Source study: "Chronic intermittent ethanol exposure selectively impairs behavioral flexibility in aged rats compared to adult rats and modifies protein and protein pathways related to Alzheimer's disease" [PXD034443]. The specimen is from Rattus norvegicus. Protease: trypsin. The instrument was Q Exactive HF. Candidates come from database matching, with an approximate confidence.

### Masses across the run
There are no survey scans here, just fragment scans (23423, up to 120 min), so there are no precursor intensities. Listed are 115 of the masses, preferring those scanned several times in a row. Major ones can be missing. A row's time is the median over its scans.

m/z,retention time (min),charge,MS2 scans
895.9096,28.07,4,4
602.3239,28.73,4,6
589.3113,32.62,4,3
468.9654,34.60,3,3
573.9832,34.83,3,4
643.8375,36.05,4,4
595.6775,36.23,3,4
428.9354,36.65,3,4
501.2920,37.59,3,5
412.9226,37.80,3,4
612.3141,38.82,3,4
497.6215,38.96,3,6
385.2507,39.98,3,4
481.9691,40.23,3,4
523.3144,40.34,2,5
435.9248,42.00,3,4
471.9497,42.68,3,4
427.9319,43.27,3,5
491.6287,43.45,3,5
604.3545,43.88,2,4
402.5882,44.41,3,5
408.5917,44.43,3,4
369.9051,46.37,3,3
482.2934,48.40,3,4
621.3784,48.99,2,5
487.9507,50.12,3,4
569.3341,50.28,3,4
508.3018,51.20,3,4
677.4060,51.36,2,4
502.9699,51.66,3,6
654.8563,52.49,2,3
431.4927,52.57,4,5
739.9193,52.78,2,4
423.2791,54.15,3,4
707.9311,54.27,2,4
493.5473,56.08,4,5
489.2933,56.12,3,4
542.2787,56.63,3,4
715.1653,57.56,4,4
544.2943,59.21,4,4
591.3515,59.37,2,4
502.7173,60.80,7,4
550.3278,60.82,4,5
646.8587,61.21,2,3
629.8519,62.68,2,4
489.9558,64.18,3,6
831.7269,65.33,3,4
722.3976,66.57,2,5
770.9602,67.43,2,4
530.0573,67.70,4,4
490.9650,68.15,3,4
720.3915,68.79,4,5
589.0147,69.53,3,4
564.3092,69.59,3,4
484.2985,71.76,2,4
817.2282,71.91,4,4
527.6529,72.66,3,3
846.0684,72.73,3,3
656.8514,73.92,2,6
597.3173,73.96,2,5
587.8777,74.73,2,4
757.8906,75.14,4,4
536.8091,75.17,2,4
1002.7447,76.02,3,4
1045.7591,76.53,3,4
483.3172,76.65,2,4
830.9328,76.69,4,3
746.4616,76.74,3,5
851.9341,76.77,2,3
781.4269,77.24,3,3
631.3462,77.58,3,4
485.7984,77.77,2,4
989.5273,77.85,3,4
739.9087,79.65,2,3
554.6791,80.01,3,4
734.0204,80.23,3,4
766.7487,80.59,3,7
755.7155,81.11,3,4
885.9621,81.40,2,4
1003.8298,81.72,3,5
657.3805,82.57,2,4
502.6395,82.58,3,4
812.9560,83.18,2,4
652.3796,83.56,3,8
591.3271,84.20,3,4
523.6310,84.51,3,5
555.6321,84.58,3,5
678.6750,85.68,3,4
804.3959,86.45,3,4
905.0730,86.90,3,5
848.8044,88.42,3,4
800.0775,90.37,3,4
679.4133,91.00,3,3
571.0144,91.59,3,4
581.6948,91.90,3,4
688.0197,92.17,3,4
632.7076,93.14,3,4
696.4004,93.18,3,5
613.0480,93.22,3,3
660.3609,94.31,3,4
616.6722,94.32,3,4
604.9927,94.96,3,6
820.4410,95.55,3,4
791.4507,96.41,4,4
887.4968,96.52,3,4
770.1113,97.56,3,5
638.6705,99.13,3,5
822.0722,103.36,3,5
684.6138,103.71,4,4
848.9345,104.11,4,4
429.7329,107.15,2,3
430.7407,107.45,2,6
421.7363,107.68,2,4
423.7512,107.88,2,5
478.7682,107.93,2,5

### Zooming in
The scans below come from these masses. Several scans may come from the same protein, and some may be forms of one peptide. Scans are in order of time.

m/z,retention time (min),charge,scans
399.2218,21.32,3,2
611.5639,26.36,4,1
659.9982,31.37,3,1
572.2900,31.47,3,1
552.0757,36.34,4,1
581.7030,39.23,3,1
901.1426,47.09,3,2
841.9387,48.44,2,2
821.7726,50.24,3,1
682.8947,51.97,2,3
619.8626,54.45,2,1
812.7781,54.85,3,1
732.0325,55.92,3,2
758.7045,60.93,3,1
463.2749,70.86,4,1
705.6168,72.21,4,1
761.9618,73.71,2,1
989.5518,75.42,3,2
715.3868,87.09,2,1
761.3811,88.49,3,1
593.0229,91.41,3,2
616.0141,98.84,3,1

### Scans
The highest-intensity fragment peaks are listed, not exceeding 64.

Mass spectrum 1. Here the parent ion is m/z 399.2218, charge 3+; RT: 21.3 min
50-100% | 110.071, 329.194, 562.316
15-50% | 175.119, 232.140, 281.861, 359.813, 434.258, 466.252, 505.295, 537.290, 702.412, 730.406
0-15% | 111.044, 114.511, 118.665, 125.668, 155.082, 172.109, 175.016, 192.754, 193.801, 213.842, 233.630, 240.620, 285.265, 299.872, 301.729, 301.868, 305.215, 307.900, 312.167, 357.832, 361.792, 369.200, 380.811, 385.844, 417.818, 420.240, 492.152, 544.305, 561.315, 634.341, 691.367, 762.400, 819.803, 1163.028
Marked peaks: y1 +R (175.119), y2 +G (232.140), y3 +P (329.194), y4 +H (466.252), y4 2+ (233.630), y5 +A (537.290), y6 +P (634.341), y7 +G (691.367), y8 +A (762.400), b1 +(tmtpro)-E (434.258), b2 +A (505.295), b3 +G (562.316), b5 +PA (730.406), y3-NH3 (312.167), b3-H2O (544.305), a5 (702.412), GP internal (155.082), immonium H (110.071), tag ion (305.215)
Best candidate: (tmtpro)-EAGPAHPGR (0.99)
Source protein: IQ motif and Sec7 domain ArfGEF 2 (Iqsec2, A0A8I6GKX8)

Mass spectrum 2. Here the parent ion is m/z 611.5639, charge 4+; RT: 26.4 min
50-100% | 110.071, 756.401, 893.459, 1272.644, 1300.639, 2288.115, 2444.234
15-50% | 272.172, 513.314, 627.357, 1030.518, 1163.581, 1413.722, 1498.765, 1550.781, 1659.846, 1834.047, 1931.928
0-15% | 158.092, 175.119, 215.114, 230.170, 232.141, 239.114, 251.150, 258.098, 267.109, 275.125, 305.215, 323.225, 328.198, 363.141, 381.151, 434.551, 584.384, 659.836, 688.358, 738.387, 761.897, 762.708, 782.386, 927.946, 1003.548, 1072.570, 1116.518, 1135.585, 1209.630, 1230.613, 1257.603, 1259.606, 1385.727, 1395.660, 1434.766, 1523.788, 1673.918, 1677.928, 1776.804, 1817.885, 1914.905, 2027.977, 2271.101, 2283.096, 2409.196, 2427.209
Marked peaks: y1 +R (175.119), y2 +G (232.141), y5 +PAL (513.314), y6 +N (627.357), y7 +E (756.401), y8 +H (893.459), y9 +H (1030.518), b6 (1003.548), b7 +C(cam) (1163.581), b8 +H (1300.639), b9 +L (1413.722), b10 +H (1550.781), b14 (2027.977), y1-NH3 (158.092), y2-NH3 (215.114), y3-NH3 (328.198), y7-H2O (738.387), b3-NH3 (688.358), a7 (1135.585), a8 (1272.644), a9 (1385.727), HE-CO internal (239.114), HL internal (251.150), HE internal (267.109), HH internal (275.125), HEN-H2O internal (363.141), HEN internal (381.151), immonium H (110.071), tag ion (305.215)
Best candidate: (tmtpro)-ERDVAQC(cam)HLHHENPALGR (0.99)
Source protein: IQ motif and Sec7 domain ArfGEF 2 (Iqsec2, A0A8I6GKX8)

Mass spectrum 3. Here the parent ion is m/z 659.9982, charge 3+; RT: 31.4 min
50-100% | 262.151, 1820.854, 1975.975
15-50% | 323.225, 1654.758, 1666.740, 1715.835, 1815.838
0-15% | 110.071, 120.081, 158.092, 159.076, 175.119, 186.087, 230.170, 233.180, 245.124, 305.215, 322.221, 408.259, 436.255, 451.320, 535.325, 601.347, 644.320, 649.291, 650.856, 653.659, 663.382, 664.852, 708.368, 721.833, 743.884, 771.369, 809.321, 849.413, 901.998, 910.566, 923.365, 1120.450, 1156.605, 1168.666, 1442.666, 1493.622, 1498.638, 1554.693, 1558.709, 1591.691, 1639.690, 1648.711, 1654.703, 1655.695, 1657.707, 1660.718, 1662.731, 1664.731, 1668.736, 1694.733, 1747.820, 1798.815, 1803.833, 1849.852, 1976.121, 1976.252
Marked peaks: none
Best candidate: no reliable match

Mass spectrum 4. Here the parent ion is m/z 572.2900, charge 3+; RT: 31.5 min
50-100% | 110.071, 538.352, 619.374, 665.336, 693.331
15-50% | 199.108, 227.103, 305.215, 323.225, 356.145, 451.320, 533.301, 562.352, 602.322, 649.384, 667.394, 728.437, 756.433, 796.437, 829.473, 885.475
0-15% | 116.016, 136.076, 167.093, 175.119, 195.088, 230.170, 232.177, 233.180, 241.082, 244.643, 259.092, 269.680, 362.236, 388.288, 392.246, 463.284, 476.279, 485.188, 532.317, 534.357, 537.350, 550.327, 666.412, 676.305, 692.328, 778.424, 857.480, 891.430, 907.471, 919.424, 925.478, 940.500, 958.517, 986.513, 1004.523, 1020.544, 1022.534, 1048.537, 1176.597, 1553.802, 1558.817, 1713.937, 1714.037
Marked peaks: y1 +K(tmtpro) (451.320), y2 +S (538.352), y2 2+ (269.680), y3 +E (667.394), y4 +E (796.437), y5 +E (925.478), y6 +P (1022.534), b1 +(tmtpro)-G (362.236), b2 +N (476.279), b3 +G (533.301), b4 +C(cam) (693.331), b6 +PE (919.424), y3-H2O (649.384), y4-H2O (778.424), y5-H2O (907.471), y6-H2O (1004.523), b4-NH3 (676.305), a4 (665.336), a6 (891.430), PEE internal (356.145), PEEE internal (485.188), tag ion (305.215)
Best candidate: (tmtpro)-GNGC(cam)PEEESK(tmtpro) (0.99)
Source protein: Glutamate receptor ionotropic, kainate 2 (Grik2, P42260)

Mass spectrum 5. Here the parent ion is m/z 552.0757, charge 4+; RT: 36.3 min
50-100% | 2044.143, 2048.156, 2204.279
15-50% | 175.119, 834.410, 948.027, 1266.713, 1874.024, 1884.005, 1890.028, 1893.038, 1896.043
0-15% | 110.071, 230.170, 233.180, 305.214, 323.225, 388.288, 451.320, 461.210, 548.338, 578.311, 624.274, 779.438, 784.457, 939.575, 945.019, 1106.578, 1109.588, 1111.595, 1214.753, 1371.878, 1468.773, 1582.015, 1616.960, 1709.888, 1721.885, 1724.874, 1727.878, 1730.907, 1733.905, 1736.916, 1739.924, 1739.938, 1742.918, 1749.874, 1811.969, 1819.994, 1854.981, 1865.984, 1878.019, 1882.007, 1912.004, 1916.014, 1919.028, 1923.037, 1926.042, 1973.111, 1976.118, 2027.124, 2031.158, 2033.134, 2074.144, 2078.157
Marked peaks: y1 +R (175.119), y4 +GND (461.210), y5 +Y (624.274), y7 +PL (834.410), y8 +K(tmtpro) (1266.713), y10 +SD (1468.773), b3 +(tmtpro)-K(tmtpro)SD (939.575), b4 +K(tmtpro) (1371.878), b6 +PL (1582.015), b10 (2031.158), tag ion (305.214)
Best candidate: (tmtpro)-K(tmtpro)SDK(tmtpro)PLYGNDR (0.90)
Source protein: Glutamate receptor ionotropic, kainate 2 (Grik2, P42260) (or a close relative)

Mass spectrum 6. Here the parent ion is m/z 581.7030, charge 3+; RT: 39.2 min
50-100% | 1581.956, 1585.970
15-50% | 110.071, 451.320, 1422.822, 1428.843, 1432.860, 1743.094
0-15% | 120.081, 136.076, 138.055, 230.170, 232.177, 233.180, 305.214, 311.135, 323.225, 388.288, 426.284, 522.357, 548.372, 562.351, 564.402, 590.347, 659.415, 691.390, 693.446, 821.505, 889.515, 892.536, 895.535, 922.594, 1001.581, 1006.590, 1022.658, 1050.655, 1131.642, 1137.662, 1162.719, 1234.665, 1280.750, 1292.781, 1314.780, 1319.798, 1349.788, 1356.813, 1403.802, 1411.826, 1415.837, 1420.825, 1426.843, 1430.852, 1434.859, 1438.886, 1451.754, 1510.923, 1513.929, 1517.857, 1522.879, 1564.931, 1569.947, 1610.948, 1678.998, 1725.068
Marked peaks: y1 +K(tmtpro) (451.320), y3 +LE (693.446), y4 +Q (821.505), y5 +A (892.536), y6 +N (1006.590), b2 2+ +(tmtpro)-K(tmtpro)N (426.284), b3 +A (922.594), b4 +Q (1050.655), b6 +LE (1292.781), y2-H2O (562.351), a4 (1022.658), prec (1743.094), tag ion (305.214)
Best candidate: (tmtpro)-K(tmtpro)NAQLEK(tmtpro) (0.98)
Source protein: Glutamate receptor ionotropic, kainate 2 (Grik2, P42260)

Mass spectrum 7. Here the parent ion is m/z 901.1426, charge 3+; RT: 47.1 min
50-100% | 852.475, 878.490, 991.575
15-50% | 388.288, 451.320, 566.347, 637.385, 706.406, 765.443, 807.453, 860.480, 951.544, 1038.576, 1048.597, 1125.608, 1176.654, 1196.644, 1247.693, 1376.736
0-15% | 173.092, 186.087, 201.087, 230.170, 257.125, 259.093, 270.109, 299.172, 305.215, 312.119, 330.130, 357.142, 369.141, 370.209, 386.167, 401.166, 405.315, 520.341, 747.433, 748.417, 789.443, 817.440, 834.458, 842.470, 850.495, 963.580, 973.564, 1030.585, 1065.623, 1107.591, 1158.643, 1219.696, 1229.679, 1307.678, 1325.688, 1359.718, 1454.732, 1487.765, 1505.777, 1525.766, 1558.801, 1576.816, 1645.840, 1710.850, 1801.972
Marked peaks: y1 +K(tmtpro) (451.320), y2 +D (566.347), y3 +A (637.385), y4 +Q (765.443), y5 +S (852.475), y6 +V (951.544), y7 +S (1038.576), y8 +S (1125.608), y9 +A (1196.644), y10 +E (1325.688), y11 +E (1454.732), y12 +A (1525.766), y14 +GQ (1710.850), b2 +K(tmtpro)S (520.341), b4 +GE (706.406), b5 +T (807.453), b6 +A (878.490), b7 +L (991.575), b8 +G (1048.597), b9 +Q (1176.654), b10 +A (1247.693), b11 +E (1376.736), b12 +E (1505.777), b13 +A (1576.816), y4-H2O (747.433), y4-NH3 (748.417), y5-H2O (834.458), y8-H2O (1107.591), y10-H2O (1307.678), b5-H2O (789.443), b6-H2O (860.480), b7-H2O (973.564), b8-H2O (1030.585), b9-H2O (1158.643), b10-H2O (1229.679), b11-NH3 (1359.718), b12-H2O (1487.765), b13-H2O (1558.801), b14-H2O (1645.840), a1 (405.315), a6 (850.495), a7 (963.580), a10 (1219.696), TA internal (173.092), GQ internal (186.087), AE internal (201.087), GQA internal (257.125), EE internal (259.093), LGQ internal (299.172), AEE-H2O internal (312.119), AEE internal (330.130), ALGQ internal (370.209), GQAE internal (386.167), AEEA internal (401.166), tag ion (305.215)
Best candidate: K(tmtpro)SGETALGQAEEASSVSQADK(tmtpro) (0.99)
Source protein: A-kinase anchoring protein 5 (Akap5, A0ABK0M644)

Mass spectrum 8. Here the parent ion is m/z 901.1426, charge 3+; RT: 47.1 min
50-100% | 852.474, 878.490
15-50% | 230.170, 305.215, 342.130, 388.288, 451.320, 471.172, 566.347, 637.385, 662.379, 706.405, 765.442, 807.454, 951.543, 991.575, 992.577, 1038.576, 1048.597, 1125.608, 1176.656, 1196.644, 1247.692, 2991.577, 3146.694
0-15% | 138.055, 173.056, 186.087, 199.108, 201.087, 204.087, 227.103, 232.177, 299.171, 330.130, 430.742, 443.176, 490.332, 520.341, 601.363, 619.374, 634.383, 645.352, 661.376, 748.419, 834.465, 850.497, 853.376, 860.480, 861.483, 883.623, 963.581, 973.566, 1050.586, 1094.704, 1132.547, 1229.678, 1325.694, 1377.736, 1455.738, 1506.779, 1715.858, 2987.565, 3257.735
The same precursor as scan 7 and at about the same time. Recurring here: that scan's y3, y4, y5, y6, y7, y8, y9 and y10.
Marked peaks: y1 +K(tmtpro) (451.320), y2 +D (566.347), y3 +A (637.385), y4 +Q (765.442), y5 +S (852.474), y6 +V (951.543), y7 +S (1038.576), y8 +S (1125.608), y9 +A (1196.644), y10 +E (1325.694), b2 +K(tmtpro)S (520.341), b4 +GE (706.405), b5 +T (807.454), b6 +A (878.490), b7 +L (991.575), b8 +G (1048.597), b9 +Q (1176.656), b10 +A (1247.692), y3-H2O (619.374), y4-NH3 (748.419), y5-H2O (834.465), b6-H2O (860.480), b6-H2O 2+ (430.742), b7-H2O (973.566), b10-H2O (1229.678), a6 (850.497), a7 (963.581), GQ internal (186.087), AE internal (201.087), LGQ internal (299.171), AEE internal (330.130), tag ion (305.215), b7 iso1 (992.577)
Best candidate: K(tmtpro)SGETALGQAEEASSVSQADK(tmtpro) (0.99)
Source protein: A-kinase anchoring protein 5 (Akap5, A0ABK0M644)

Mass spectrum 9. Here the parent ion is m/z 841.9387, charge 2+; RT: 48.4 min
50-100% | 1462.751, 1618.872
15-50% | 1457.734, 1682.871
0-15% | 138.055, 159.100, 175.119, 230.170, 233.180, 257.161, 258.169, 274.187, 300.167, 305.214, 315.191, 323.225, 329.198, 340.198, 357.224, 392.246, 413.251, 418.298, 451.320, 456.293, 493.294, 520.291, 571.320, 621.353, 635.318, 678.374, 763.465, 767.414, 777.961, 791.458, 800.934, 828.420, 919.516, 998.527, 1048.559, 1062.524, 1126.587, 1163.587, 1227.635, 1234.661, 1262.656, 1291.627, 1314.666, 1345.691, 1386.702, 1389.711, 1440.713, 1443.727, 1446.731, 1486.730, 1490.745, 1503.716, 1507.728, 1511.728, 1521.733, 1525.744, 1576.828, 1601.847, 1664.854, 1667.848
Marked peaks: y1 +R (175.119), y2 +V (274.187), y4 +VM(ox) (520.291), y5 +D (635.318), y9 (1062.524), y11 +TQ (1291.627), b1 +(tmtpro)-S (392.246), b2 +T (493.294), b3 +Q (621.353), b4 +G (678.374), b5 +L (791.458), b6 +Q (919.516), b7 +E (1048.559), b8 +D (1163.587), b9 +V (1262.656), y2-NH3 (257.161), y3-CH4SO (357.224), y4-CH4SO (456.293), y5-CH4SO (571.320), y7-CH4SO (828.420), y9-CH4SO (998.527), y10-CH4SO (1126.587), y11-CH4SO (1227.635), b10-CH4SO (1345.691), b11-H2O (1490.745), a5 (763.465), a9 (1234.661), prec (1682.871), tag ion (305.214)
Best candidate: (tmtpro)-STQGLQEDVM(ox)VR (0.90)
Source protein: A-kinase anchoring protein 5 (Akap5, A0ABK0M644)

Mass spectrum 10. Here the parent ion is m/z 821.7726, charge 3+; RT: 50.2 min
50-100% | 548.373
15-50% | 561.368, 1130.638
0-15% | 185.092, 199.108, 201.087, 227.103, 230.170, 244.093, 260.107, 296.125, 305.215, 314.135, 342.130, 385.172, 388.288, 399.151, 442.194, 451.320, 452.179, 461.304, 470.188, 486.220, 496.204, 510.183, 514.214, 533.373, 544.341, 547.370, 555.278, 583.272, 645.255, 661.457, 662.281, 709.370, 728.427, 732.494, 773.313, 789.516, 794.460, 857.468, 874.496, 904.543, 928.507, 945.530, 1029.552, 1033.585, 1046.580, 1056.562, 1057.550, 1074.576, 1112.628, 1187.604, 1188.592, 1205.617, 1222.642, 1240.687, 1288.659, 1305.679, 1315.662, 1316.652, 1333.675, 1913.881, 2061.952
Marked peaks: y1 +K(tmtpro) (451.320), y2 +P (548.373), y3 +L (661.457), y4 +A (732.494), y5 +G (789.516), y6 +D (904.543), y7 +E (1033.585), y8 +P (1130.638), b2 +QK(tmtpro) (561.368), b5 +PSE (874.496), b6 +A (945.530), b7 +E (1074.576), b8 +M (1205.617), b9 +Q (1333.675), y8-H2O (1112.628), y9-H2O (1240.687), b2-NH3 (544.341), b4-NH3 (728.427), b5-NH3 (857.468), b6-NH3 (928.507), b7-H2O (1056.562), b7-NH3 (1057.550), b8-H2O (1187.604), b8-NH3 (1188.592), b9-H2O (1315.662), b9-NH3 (1316.652), a2 (533.373), a7 (1046.580), a9 (1305.679), PS internal (185.092), PE-CO internal (199.108), EA internal (201.087), PE internal (227.103), DGA internal (244.093), MQ internal (260.107), PSE-H2O internal (296.125), PSE internal (314.135), PED internal (342.130), PSEA internal (385.172), PEDG internal (399.151), QPED internal (470.188), PSEAE internal (514.214), PEDGAL internal (583.272), PSEAEM internal (645.255), tag ion (305.215)
Best candidate: QK(tmtpro)PSEAEMQPEDGALPK(tmtpro) (0.99)
Source protein: A-kinase anchoring protein 5 (Akap5, A0ABK0M644)

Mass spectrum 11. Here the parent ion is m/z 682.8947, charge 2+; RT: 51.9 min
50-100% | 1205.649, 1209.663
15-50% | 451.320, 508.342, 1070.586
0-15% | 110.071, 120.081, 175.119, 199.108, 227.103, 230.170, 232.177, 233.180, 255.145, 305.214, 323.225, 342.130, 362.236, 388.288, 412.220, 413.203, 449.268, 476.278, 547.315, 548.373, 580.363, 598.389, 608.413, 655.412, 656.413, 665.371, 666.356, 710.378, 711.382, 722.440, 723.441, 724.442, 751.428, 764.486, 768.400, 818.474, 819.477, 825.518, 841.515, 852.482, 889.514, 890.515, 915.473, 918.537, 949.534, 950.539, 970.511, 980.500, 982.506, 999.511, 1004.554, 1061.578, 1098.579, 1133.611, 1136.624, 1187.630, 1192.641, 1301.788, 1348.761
Marked peaks: y1 +K(tmtpro) (451.320), y2 +F (598.389), y3 +G (655.412), y4 +Y (818.474), y5 +A (889.514), b1 +(tmtpro)-G (362.236), b2 +N (476.278), b3 +A (547.315), b4 +Y (710.378), immonium F (120.081), tag ion (305.214), y5 iso1 (890.515)
Best candidate: (tmtpro)-GNAYGFK(tmtpro) (0.90)
Source protein: Disheveled-associated activator of morphogenesis 1 (Daam1, A0A8I6GM04)

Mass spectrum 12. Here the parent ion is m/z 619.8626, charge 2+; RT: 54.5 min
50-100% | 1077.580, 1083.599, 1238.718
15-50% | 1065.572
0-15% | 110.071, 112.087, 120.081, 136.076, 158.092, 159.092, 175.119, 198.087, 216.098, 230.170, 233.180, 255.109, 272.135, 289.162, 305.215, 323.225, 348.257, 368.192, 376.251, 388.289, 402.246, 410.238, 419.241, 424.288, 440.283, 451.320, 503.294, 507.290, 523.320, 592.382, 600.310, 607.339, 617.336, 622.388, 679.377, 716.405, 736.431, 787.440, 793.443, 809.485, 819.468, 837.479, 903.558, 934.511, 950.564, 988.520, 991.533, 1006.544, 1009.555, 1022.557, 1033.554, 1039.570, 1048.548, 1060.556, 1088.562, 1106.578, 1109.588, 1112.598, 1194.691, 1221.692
Marked peaks: y1 +R (175.119), y2 +N (289.162), y3 +I (402.246), y4 +T (503.294), y5 +N (617.336), y6 +V (716.405), y7 +A (787.440), b2 +(tmtpro)-FA (523.320), b3 +V (622.388), b4 +N (736.431), b5 +T (837.479), b6 +I (950.564), y1-NH3 (158.092), y2-NH3 (272.135), y5-NH3 (600.310), b5-H2O (819.468), a1 (424.288), a5 (809.485), prec (1238.718), immonium R-NH3 (112.087), immonium F (120.081), tag ion (305.215)
Best candidate: (tmtpro)-FAVNTINR (0.99)
Source protein: Glutamate receptor ionotropic, kainate 2 (Grik2, P42260)

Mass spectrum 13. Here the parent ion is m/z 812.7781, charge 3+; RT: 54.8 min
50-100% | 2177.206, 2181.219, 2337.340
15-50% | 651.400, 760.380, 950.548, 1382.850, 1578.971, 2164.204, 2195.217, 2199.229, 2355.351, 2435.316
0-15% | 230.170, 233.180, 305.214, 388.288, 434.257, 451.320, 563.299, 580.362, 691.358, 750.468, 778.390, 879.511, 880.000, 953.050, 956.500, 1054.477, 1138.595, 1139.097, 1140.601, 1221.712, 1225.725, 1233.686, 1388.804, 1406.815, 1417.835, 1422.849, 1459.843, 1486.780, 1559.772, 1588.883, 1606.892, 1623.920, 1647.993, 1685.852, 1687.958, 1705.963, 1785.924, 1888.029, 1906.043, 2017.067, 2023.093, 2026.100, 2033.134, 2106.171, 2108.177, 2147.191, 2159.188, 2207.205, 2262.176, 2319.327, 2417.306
Marked peaks: y1 +K(tmtpro) (451.320), y2 +E (580.362), y3 +A (651.400), y4 +V (750.468), y5 +E (879.511), y6 +A (950.548), y7 +K(tmtpro) (1382.850), y9 +PV (1578.971), b1 +(tmtpro)-E (434.257), b2 +E (563.299), b3 +Q (691.358), b6 +S(ph)PV (1054.477), b7 +K(tmtpro) (1486.780), b10 +AEV (1785.924), y10-H3PO4 (1647.993), y12-H3PO4 2+ (953.050), b4-H3PO4 (760.380), b6-H3PO4 (956.500), b7-H3PO4 (1388.804), b8-H3PO4 (1459.843), b9-H3PO4 (1588.883), b10-H3PO4 (1687.958), b11-H3PO4 2+ (880.000), b12-H3PO4 (1888.029), tag ion (305.214)
Best candidate: (tmtpro)-EEQS(ph)PVK(tmtpro)AEVAEK(tmtpro) (0.98)
Source protein: Microtubule-associated protein 1B (Map1b, P15205)

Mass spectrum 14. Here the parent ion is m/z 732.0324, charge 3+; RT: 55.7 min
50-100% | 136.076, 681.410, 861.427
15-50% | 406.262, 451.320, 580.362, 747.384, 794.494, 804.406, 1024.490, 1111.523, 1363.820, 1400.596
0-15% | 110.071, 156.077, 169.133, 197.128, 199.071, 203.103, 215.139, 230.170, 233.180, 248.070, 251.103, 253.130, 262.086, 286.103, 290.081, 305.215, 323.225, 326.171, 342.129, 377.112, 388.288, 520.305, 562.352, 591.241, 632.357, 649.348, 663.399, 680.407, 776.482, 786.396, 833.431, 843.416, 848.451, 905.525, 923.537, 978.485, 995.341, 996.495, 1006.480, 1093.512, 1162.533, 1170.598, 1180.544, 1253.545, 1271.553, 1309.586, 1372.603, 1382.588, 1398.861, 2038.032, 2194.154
Marked peaks: y1 +K(tmtpro) (451.320), y2 +E (580.362), y3 +T (681.410), y4 +I (794.494), y5 +E (923.537), y7 +SC(cam) (1170.598), b1 +(tmtpro)-T (406.262), b3 +PE (632.357), b4 +D (747.384), b5 +G (804.406), b6 +G (861.427), b7 +Y (1024.490), b8 +S (1111.523), b9 +C(cam) (1271.553), b10 +E (1400.596), y2-H2O (562.352), y3-H2O (663.399), y4-H2O (776.482), y5-H2O (905.525), b5-H2O (786.396), b6-H2O (843.416), b7-H2O (1006.480), b8-H2O (1093.512), b9-H2O (1253.545), b10-H2O (1382.588), a6 (833.431), a7 (996.495), a10 (1372.603), IT-H2O internal (197.128), IT internal (215.139), SC(cam) internal (248.070), YS internal (251.103), C(cam)E-CO internal (262.086), C(cam)E internal (290.081), PED internal (342.129), SC(cam)E internal (377.112), immonium Y (136.076), tag ion (305.215)
Best candidate: (tmtpro)-TPEDGGYSC(cam)EITEK(tmtpro) (0.99)
Source protein: Microtubule-associated protein 1B (Map1b, P15205)

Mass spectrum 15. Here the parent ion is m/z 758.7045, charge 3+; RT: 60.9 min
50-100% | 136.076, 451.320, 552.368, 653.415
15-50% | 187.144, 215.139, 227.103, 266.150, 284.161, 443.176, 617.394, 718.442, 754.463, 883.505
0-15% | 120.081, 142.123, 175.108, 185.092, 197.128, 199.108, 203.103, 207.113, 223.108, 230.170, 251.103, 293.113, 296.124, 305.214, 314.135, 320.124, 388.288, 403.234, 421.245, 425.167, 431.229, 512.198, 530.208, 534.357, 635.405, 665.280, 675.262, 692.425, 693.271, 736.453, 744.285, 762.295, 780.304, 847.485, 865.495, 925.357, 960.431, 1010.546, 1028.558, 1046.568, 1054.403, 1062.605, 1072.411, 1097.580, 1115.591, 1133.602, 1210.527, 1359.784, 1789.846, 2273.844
Marked peaks: y1 +K(tmtpro) (451.320), y2 +T (552.368), y3 +T (653.415), y4 +T (754.463), y5 +E (883.505), y6 +Y (1046.568), y7 +S (1133.602), b2 +IT (215.139), y2-H2O (534.357), y3-H2O (635.405), y4-H2O (736.453), y5-H2O (865.495), y6-H2O (1028.558), y7-H2O (1115.591), b2-H2O (197.128), b3-H2O (284.161), b4-H2O (431.229), b9-H2O (960.431), b11-H2O (1210.527), a2 (187.144), TT-CO internal (175.108), TT-H2O internal (185.092), PE-CO internal (199.108), TT internal (203.103), SY-CO internal (223.108), PE internal (227.103), SY internal (251.103), YE internal (293.113), PES-H2O internal (296.124), PES internal (314.135), PESE internal (443.176), PESES internal (530.208), PESESY internal (693.271), immonium F (120.081), immonium Y (136.076), tag ion (305.214)
Best candidate: ITSFPESESYSYETTTK(tmtpro) (0.99)
Source protein: Microtubule-associated protein 1B (Map1b, P15205)

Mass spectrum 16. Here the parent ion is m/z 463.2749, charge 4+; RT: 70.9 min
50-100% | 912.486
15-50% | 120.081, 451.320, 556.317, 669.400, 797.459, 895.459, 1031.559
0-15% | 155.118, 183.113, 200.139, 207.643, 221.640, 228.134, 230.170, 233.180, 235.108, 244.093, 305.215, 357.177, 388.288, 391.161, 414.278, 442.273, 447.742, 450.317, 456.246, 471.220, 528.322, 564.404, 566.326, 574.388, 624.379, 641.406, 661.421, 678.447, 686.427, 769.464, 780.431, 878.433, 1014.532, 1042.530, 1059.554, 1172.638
Marked peaks: y1 +K(tmtpro) (451.320), y2 +I (564.404), y3 +N (678.447), b1 +(tmtpro)-H (442.273), b1 2+ (221.640), b2 +N (556.317), b3 +L (669.400), b4 +Q (797.459), b5 +D (912.486), b6 +F (1059.554), b7 +I (1172.638), y3-NH3 (661.421), b4-NH3 (780.431), b5-NH3 (895.459), b5-H2O 2+ (447.742), b6-NH3 (1042.530), a1 (414.278), a2 (528.322), a3 (641.406), a4 (769.464), a6 (1031.559), NL-CO internal (200.139), NL internal (228.134), QD internal (244.093), LQD internal (357.177), QDF internal (391.161), NLQD internal (471.220), immonium F (120.081), tag ion (305.215)
Best candidate: (tmtpro)-HNLQDFINIK(tmtpro) (0.99)
Source protein: Microtubule-associated protein 1B (Map1b, P15205)

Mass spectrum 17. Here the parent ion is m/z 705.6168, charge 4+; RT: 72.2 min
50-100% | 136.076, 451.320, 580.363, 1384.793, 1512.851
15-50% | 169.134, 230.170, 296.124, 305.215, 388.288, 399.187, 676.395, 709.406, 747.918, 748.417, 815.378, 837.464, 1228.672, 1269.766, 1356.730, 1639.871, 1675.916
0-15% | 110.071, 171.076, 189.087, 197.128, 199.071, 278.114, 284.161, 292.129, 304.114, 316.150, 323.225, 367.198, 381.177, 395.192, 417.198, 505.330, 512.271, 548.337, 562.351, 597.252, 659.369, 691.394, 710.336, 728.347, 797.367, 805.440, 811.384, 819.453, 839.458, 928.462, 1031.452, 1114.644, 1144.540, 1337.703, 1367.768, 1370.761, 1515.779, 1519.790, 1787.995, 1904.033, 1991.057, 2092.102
Marked peaks: y1 +K(tmtpro) (451.320), y2 +E (580.363), y3 +E (709.406), y4 +Q (837.464), y5 +K(tmtpro) (1269.766), y6 +D (1384.793), y7 +Q (1512.851), y8 +Y (1675.916), y10 +DL (1904.033), y11 +S (1991.057), y12 +T (2092.102), b7 (728.347), b10 +TSD (1031.452), b11 +L (1144.540), y2-H2O (562.351), y3-H2O (691.394), y4-H2O (819.453), y6-NH3 (1367.768), y7-H2O 2+ (747.918), y7-NH3 2+ (748.417), b2-H2O (199.071), b3-H2O (296.124), b4-H2O (395.192), b6-H2O (597.252), b7-H2O (710.336), b8-H2O (811.384), a2 (189.087), PV-CO internal (169.134), PV internal (197.128), SPV internal (284.161), YQ internal (292.129), TSD internal (304.114), SDL internal (316.150), PVSD internal (399.187), SDLT internal (417.198), PVSDL internal (512.271), DK(tmtpro) internal (548.337), QDK(tmtpro) internal (676.395), DK(tmtpro)QE internal (805.440), YQDK(tmtpro) internal (839.458), immonium Y (136.076), tag ion (305.215)
Best candidate: ESPVSDLTSDLYQDK(tmtpro)QEEK(tmtpro) (0.99)
Source protein: Microtubule-associated protein 1B (Map1b, P15205)

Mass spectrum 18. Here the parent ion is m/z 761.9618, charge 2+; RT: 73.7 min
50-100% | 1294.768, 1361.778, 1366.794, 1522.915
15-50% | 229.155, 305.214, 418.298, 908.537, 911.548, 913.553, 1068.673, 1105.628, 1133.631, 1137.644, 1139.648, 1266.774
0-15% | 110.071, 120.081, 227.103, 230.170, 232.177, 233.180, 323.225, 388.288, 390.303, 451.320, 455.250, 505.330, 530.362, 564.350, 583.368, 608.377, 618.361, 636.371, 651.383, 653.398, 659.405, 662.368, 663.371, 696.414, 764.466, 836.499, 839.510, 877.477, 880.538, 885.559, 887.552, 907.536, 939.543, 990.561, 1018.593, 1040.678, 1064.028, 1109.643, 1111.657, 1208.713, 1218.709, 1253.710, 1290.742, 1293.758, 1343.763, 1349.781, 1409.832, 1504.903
Marked peaks: y2 +PL (229.155), y4 +PE (455.250), y5 +K(tmtpro) (887.552), y6 +M (1018.593), y7 +S (1105.628), b1 +(tmtpro)-L (418.298), b2 +S (505.330), b3 +M (636.371), b4 +K(tmtpro) (1068.673), b5 2+ +P (583.368), b6 +E (1294.768), b7 2+ +P (696.414), b3-H2O (618.361), a1 (390.303), a3 (608.377), a4 (1040.678), a6 (1266.774), prec (1522.915), SMK(tmtpro) internal (651.383), K(tmtpro)PE internal (659.405), tag ion (305.214)
Best candidate: (tmtpro)-LSMK(tmtpro)PEPL (0.99)
Source protein: Microtubule-associated protein 1B (Map1b, P15205)

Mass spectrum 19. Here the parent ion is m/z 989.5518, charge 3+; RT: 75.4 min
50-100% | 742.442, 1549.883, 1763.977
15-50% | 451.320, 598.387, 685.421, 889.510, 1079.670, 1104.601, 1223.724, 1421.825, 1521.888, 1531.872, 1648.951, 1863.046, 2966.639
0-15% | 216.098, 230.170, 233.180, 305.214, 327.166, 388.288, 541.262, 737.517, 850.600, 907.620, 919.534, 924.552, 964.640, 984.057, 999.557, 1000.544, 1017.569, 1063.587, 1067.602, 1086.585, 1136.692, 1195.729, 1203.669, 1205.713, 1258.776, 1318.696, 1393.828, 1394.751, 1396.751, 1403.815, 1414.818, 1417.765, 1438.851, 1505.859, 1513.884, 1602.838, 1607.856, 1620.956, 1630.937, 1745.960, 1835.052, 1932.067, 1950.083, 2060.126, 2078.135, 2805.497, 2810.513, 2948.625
Marked peaks: y1 +K(tmtpro) (451.320), y2 +F (598.387), y3 +S (685.421), y4 +G (742.442), y5 +F (889.510), y6 +Q (1017.569), y7 +S (1104.601), y8 +V (1203.669), y9 +D (1318.696), y10 +V (1417.765), b1 +(tmtpro)-K(tmtpro) (737.517), b2 +L (850.600), b3 +G (907.620), b4 +G (964.640), b5 +D (1079.670), b6 +G (1136.692), b7 +S (1223.724), b9 +PT (1421.825), b10 +Q (1549.883), b11 +V (1648.951), b12 +D (1763.977), b13 +V (1863.046), b14 +S (1950.083), b15 +Q (2078.135), y6-H2O (999.557), y6-NH3 (1000.544), y7-H2O (1086.585), b7-H2O (1205.713), b9-H2O (1403.815), b10-H2O (1531.872), b11-H2O (1630.937), b12-H2O (1745.960), b14-H2O (1932.067), b15-H2O (2060.126), a7 (1195.729), a9 (1393.828), a10 (1521.888), a11 (1620.956), a13 (1835.052), prec (2966.639), SQ internal (216.098), PTQ internal (327.166), PTQVD internal (541.262), tag ion (305.214)
Best candidate: (tmtpro)-K(tmtpro)LGGDGSPTQVDVSQFGSFK(tmtpro) (0.99)
Source protein: Microtubule-associated protein 1B (Map1b, P15205)

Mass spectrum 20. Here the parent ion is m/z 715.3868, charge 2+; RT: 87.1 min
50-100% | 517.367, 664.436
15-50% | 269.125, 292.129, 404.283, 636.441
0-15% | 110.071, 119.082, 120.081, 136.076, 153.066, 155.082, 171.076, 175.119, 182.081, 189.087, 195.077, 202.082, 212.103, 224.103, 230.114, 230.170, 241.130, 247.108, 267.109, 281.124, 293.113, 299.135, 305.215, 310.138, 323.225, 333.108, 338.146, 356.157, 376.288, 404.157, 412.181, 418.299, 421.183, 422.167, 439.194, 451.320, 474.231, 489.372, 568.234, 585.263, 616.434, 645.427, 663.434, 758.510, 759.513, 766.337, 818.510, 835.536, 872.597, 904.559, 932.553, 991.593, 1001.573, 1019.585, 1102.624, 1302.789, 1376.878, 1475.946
Marked peaks: y1 +Y (182.081), y2 +Q (310.138), y7 (766.337), b1 +(tmtpro)-V (404.283), b2 +L (517.367), b3 +F (664.436), b5 +PG (818.510), b6 +N (932.553), b7 +S (1019.585), y2-H2O (292.129), y2-NH3 (293.113), b7-H2O (1001.573), b8-H2O (1102.624), a1 (376.288), a2 (489.372), a3 (636.441), a6 (904.559), a7 (991.593), PG internal (155.082), ST-H2O internal (171.076), ST internal (189.087), NS internal (202.082), TQ-H2O internal (212.103), TQ internal (230.114), PGN internal (269.125), PGNS internal (356.157), PGNSTQ internal (585.263), immonium F (120.081), immonium Y (136.076), tag ion (305.215)
Best candidate: (tmtpro)-VLFPGNSTQY (0.99)
Source protein: Microtubule-associated protein 1B (Map1b, P15205)

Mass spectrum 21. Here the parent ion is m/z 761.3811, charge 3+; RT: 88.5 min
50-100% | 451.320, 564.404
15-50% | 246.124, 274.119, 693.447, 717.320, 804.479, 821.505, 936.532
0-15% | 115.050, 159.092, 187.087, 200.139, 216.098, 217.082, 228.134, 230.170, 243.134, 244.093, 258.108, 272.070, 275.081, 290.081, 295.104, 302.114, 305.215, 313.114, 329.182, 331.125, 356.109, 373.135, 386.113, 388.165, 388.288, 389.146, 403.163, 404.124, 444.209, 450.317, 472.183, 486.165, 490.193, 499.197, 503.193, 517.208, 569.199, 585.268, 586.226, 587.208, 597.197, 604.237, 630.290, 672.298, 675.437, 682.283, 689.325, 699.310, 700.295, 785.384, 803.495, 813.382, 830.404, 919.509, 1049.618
Marked peaks: y1 +K(tmtpro) (451.320), y2 +L (564.404), y3 +E (693.447), y4 +Q (821.505), y5 +D (936.532), y6 +L (1049.618), b2 +SW (274.119), b3 +D (389.146), b4 +T (490.193), b5 +N (604.237), b6 +L (717.320), b7 +I (830.404), y3-H2O (675.437), y4-H2O (803.495), y4-NH3 (804.479), y5-NH3 (919.509), b4-H2O (472.183), b5-H2O (586.226), b5-NH3 (587.208), b6-H2O (699.310), b6-NH3 (700.295), b7-NH3 (813.382), a2 (246.124), a6 (689.325), NL-CO internal (200.139), TN internal (216.098), DT internal (217.082), NL internal (228.134), IE internal (243.134), DQ internal (244.093), QE internal (258.108), EC(cam)-H2O internal (272.070), C(cam)N internal (275.081), EC(cam) internal (290.081), WD internal (302.114), DTN-H2O internal (313.114), TNL internal (329.182), DTN internal (331.125), DQE internal (373.135), EC(cam)N-H2O internal (386.113), C(cam)NL internal (388.165), WDT internal (403.163), EC(cam)N internal (404.124), DTNL internal (444.209), C(cam)NLD internal (503.193), WDTN internal (517.208), immonium W (159.092), tag ion (305.215)
Best candidate: SWDTNLIEC(cam)NLDQELK(tmtpro) (0.99)
Source protein: Microtubule-associated protein 1B (Map1b, P15205)

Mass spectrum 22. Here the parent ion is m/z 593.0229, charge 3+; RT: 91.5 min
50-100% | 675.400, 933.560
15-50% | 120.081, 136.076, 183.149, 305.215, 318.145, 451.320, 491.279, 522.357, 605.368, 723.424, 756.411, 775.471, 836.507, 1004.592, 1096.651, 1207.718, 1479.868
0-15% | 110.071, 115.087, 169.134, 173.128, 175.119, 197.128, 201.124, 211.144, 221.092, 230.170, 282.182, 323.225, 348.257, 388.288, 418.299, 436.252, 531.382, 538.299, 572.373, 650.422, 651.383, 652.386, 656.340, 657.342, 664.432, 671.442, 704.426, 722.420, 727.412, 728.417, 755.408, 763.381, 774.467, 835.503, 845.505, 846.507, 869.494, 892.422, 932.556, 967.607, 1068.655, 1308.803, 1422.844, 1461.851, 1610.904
Marked peaks: y1 +R (175.119), y4 +TYV (538.299), y5 +I (651.383), y6 +A (722.420), y7 +L (835.503), y8 +P (932.556), b2 +(tmtpro)-AD (491.279), b4 +LA (675.400), b5 +V (774.467), b6 +A (845.505), a1 (348.257), APL internal (282.182), immonium Y (136.076), tag ion (305.215)
Best candidate: (tmtpro)-ADLAVAPLAITYVR (0.99)
Source protein: Glutamate receptor ionotropic, kainate 2 (Grik2, P42260)

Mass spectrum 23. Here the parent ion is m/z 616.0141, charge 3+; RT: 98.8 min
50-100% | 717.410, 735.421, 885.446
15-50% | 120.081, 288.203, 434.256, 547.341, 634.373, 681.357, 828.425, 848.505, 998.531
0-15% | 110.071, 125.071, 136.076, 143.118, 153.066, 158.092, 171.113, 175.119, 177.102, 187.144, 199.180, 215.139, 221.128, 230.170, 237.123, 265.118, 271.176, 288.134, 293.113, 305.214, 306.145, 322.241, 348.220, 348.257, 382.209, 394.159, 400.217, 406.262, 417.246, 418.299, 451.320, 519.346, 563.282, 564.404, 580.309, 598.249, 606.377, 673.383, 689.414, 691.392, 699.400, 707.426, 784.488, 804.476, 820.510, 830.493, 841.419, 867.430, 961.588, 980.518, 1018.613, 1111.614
Marked peaks: y1 +R (175.119), y2 +I (288.203), y3 +E (417.246), y4 +Y (580.309), y5 +T (681.357), y6 +F (828.425), y7 +G (885.446), y8 +L (998.531), y9 +I (1111.614), b1 +(tmtpro)-E (434.256), b2 +L (547.341), b3 +S (634.373), b4 +T (735.421), b5 +I (848.505), b6 +L (961.588), b7 +G (1018.613), y1-NH3 (158.092), y2-NH3 (271.176), y3-NH3 (400.217), y4-NH3 (563.282), y7-H2O (867.430), y8-H2O (980.518), b4-H2O (717.410), b5-H2O (830.493), a1 (406.262), a2 (519.346), a3 (606.377), a4 (707.426), a5 (820.510), LG-CO internal (143.118), LG internal (171.113), TI-CO internal (187.144), TI internal (215.139), TY-CO internal (237.123), TY internal (265.118), GFT-H2O internal (288.134), YE internal (293.113), GFT internal (306.145), TYE internal (394.159), immonium F (120.081), immonium Y (136.076), tag ion (305.214)
Best candidate: (tmtpro)-ELSTILGFTYEIR (0.99)
Source protein: Glutamate receptor ionotropic, kainate 2 (Grik2, P42260)

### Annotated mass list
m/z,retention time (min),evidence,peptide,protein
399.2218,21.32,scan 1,(tmtpro)-EAGPAHPGR,Iqsec2
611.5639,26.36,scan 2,(tmtpro)-ERDVAQC(cam)HLHHENPALGR,Iqsec2
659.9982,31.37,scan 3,unlabelled,-
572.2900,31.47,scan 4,(tmtpro)-GNGC(cam)PEEESK(tmtpro),Grik2
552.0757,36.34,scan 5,(tmtpro)-K(tmtpro)SDK(tmtpro)PLYGNDR,Grik2 (or a close relative)
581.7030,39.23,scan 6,(tmtpro)-K(tmtpro)NAQLEK(tmtpro),Grik2
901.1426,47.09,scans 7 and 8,K(tmtpro)SGETALGQAEEASSVSQADK(tmtpro),Akap5
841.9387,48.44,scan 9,(tmtpro)-STQGLQEDVM(ox)VR,Akap5
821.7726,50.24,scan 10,QK(tmtpro)PSEAEMQPEDGALPK(tmtpro),Akap5
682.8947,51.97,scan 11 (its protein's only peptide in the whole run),(tmtpro)-GNAYGFK(tmtpro),Daam1 (rests on one peptide)
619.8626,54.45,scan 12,(tmtpro)-FAVNTINR,Grik2
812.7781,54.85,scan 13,(tmtpro)-EEQS(ph)PVK(tmtpro)AEVAEK(tmtpro),Map1b
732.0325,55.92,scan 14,(tmtpro)-TPEDGGYSC(cam)EITEK(tmtpro),Map1b
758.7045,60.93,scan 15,ITSFPESESYSYETTTK(tmtpro),Map1b
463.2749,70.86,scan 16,(tmtpro)-HNLQDFINIK(tmtpro),Map1b
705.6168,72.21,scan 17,ESPVSDLTSDLYQDK(tmtpro)QEEK(tmtpro),Map1b
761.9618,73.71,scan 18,(tmtpro)-LSMK(tmtpro)PEPL,Map1b
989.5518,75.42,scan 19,(tmtpro)-K(tmtpro)LGGDGSPTQVDVSQFGSFK(tmtpro),Map1b
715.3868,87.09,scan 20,(tmtpro)-VLFPGNSTQY,Map1b
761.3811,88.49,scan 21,SWDTNLIEC(cam)NLDQELK(tmtpro),Map1b
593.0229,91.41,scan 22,(tmtpro)-ADLAVAPLAITYVR,Grik2
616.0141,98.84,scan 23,(tmtpro)-ELSTILGFTYEIR,Grik2

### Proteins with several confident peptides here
- Scans 1 and 2: 2 peptides of IQ motif and Sec7 domain ArfGEF 2 (Iqsec2, A0A8I6GKX8). These scans cover residues 151-168 and 174-182 of its 1488 residues.
- Scans 4, 5, 6, 12, 22 and 23: 6 peptides of Glutamate receptor ionotropic, kainate 2 (Grik2, P42260). These scans cover residues 59-66, 448-458, 469-481, 510-523, 801-810 and 848-854 of its 908 residues. 1 of the peptides could also come from a close relative.
- Scans 7, 8, 9 and 10: 3 peptides of A-kinase anchoring protein 5 (Akap5, A0ABK0M644). These scans cover residues 103-119, 178-189 and 306-326 of its 721 residues.
- Scans 13, 14, 15, 16, 17, 18, 19, 20 and 21: 9 peptides of Microtubule-associated protein 1B (Map1b, P15205). These scans cover residues 65-80, 204-213, 391-398, 487-496, 611-623, 1435-1453, 1488-1507, 1925-1938 and 2007-2023 of its 2461 residues.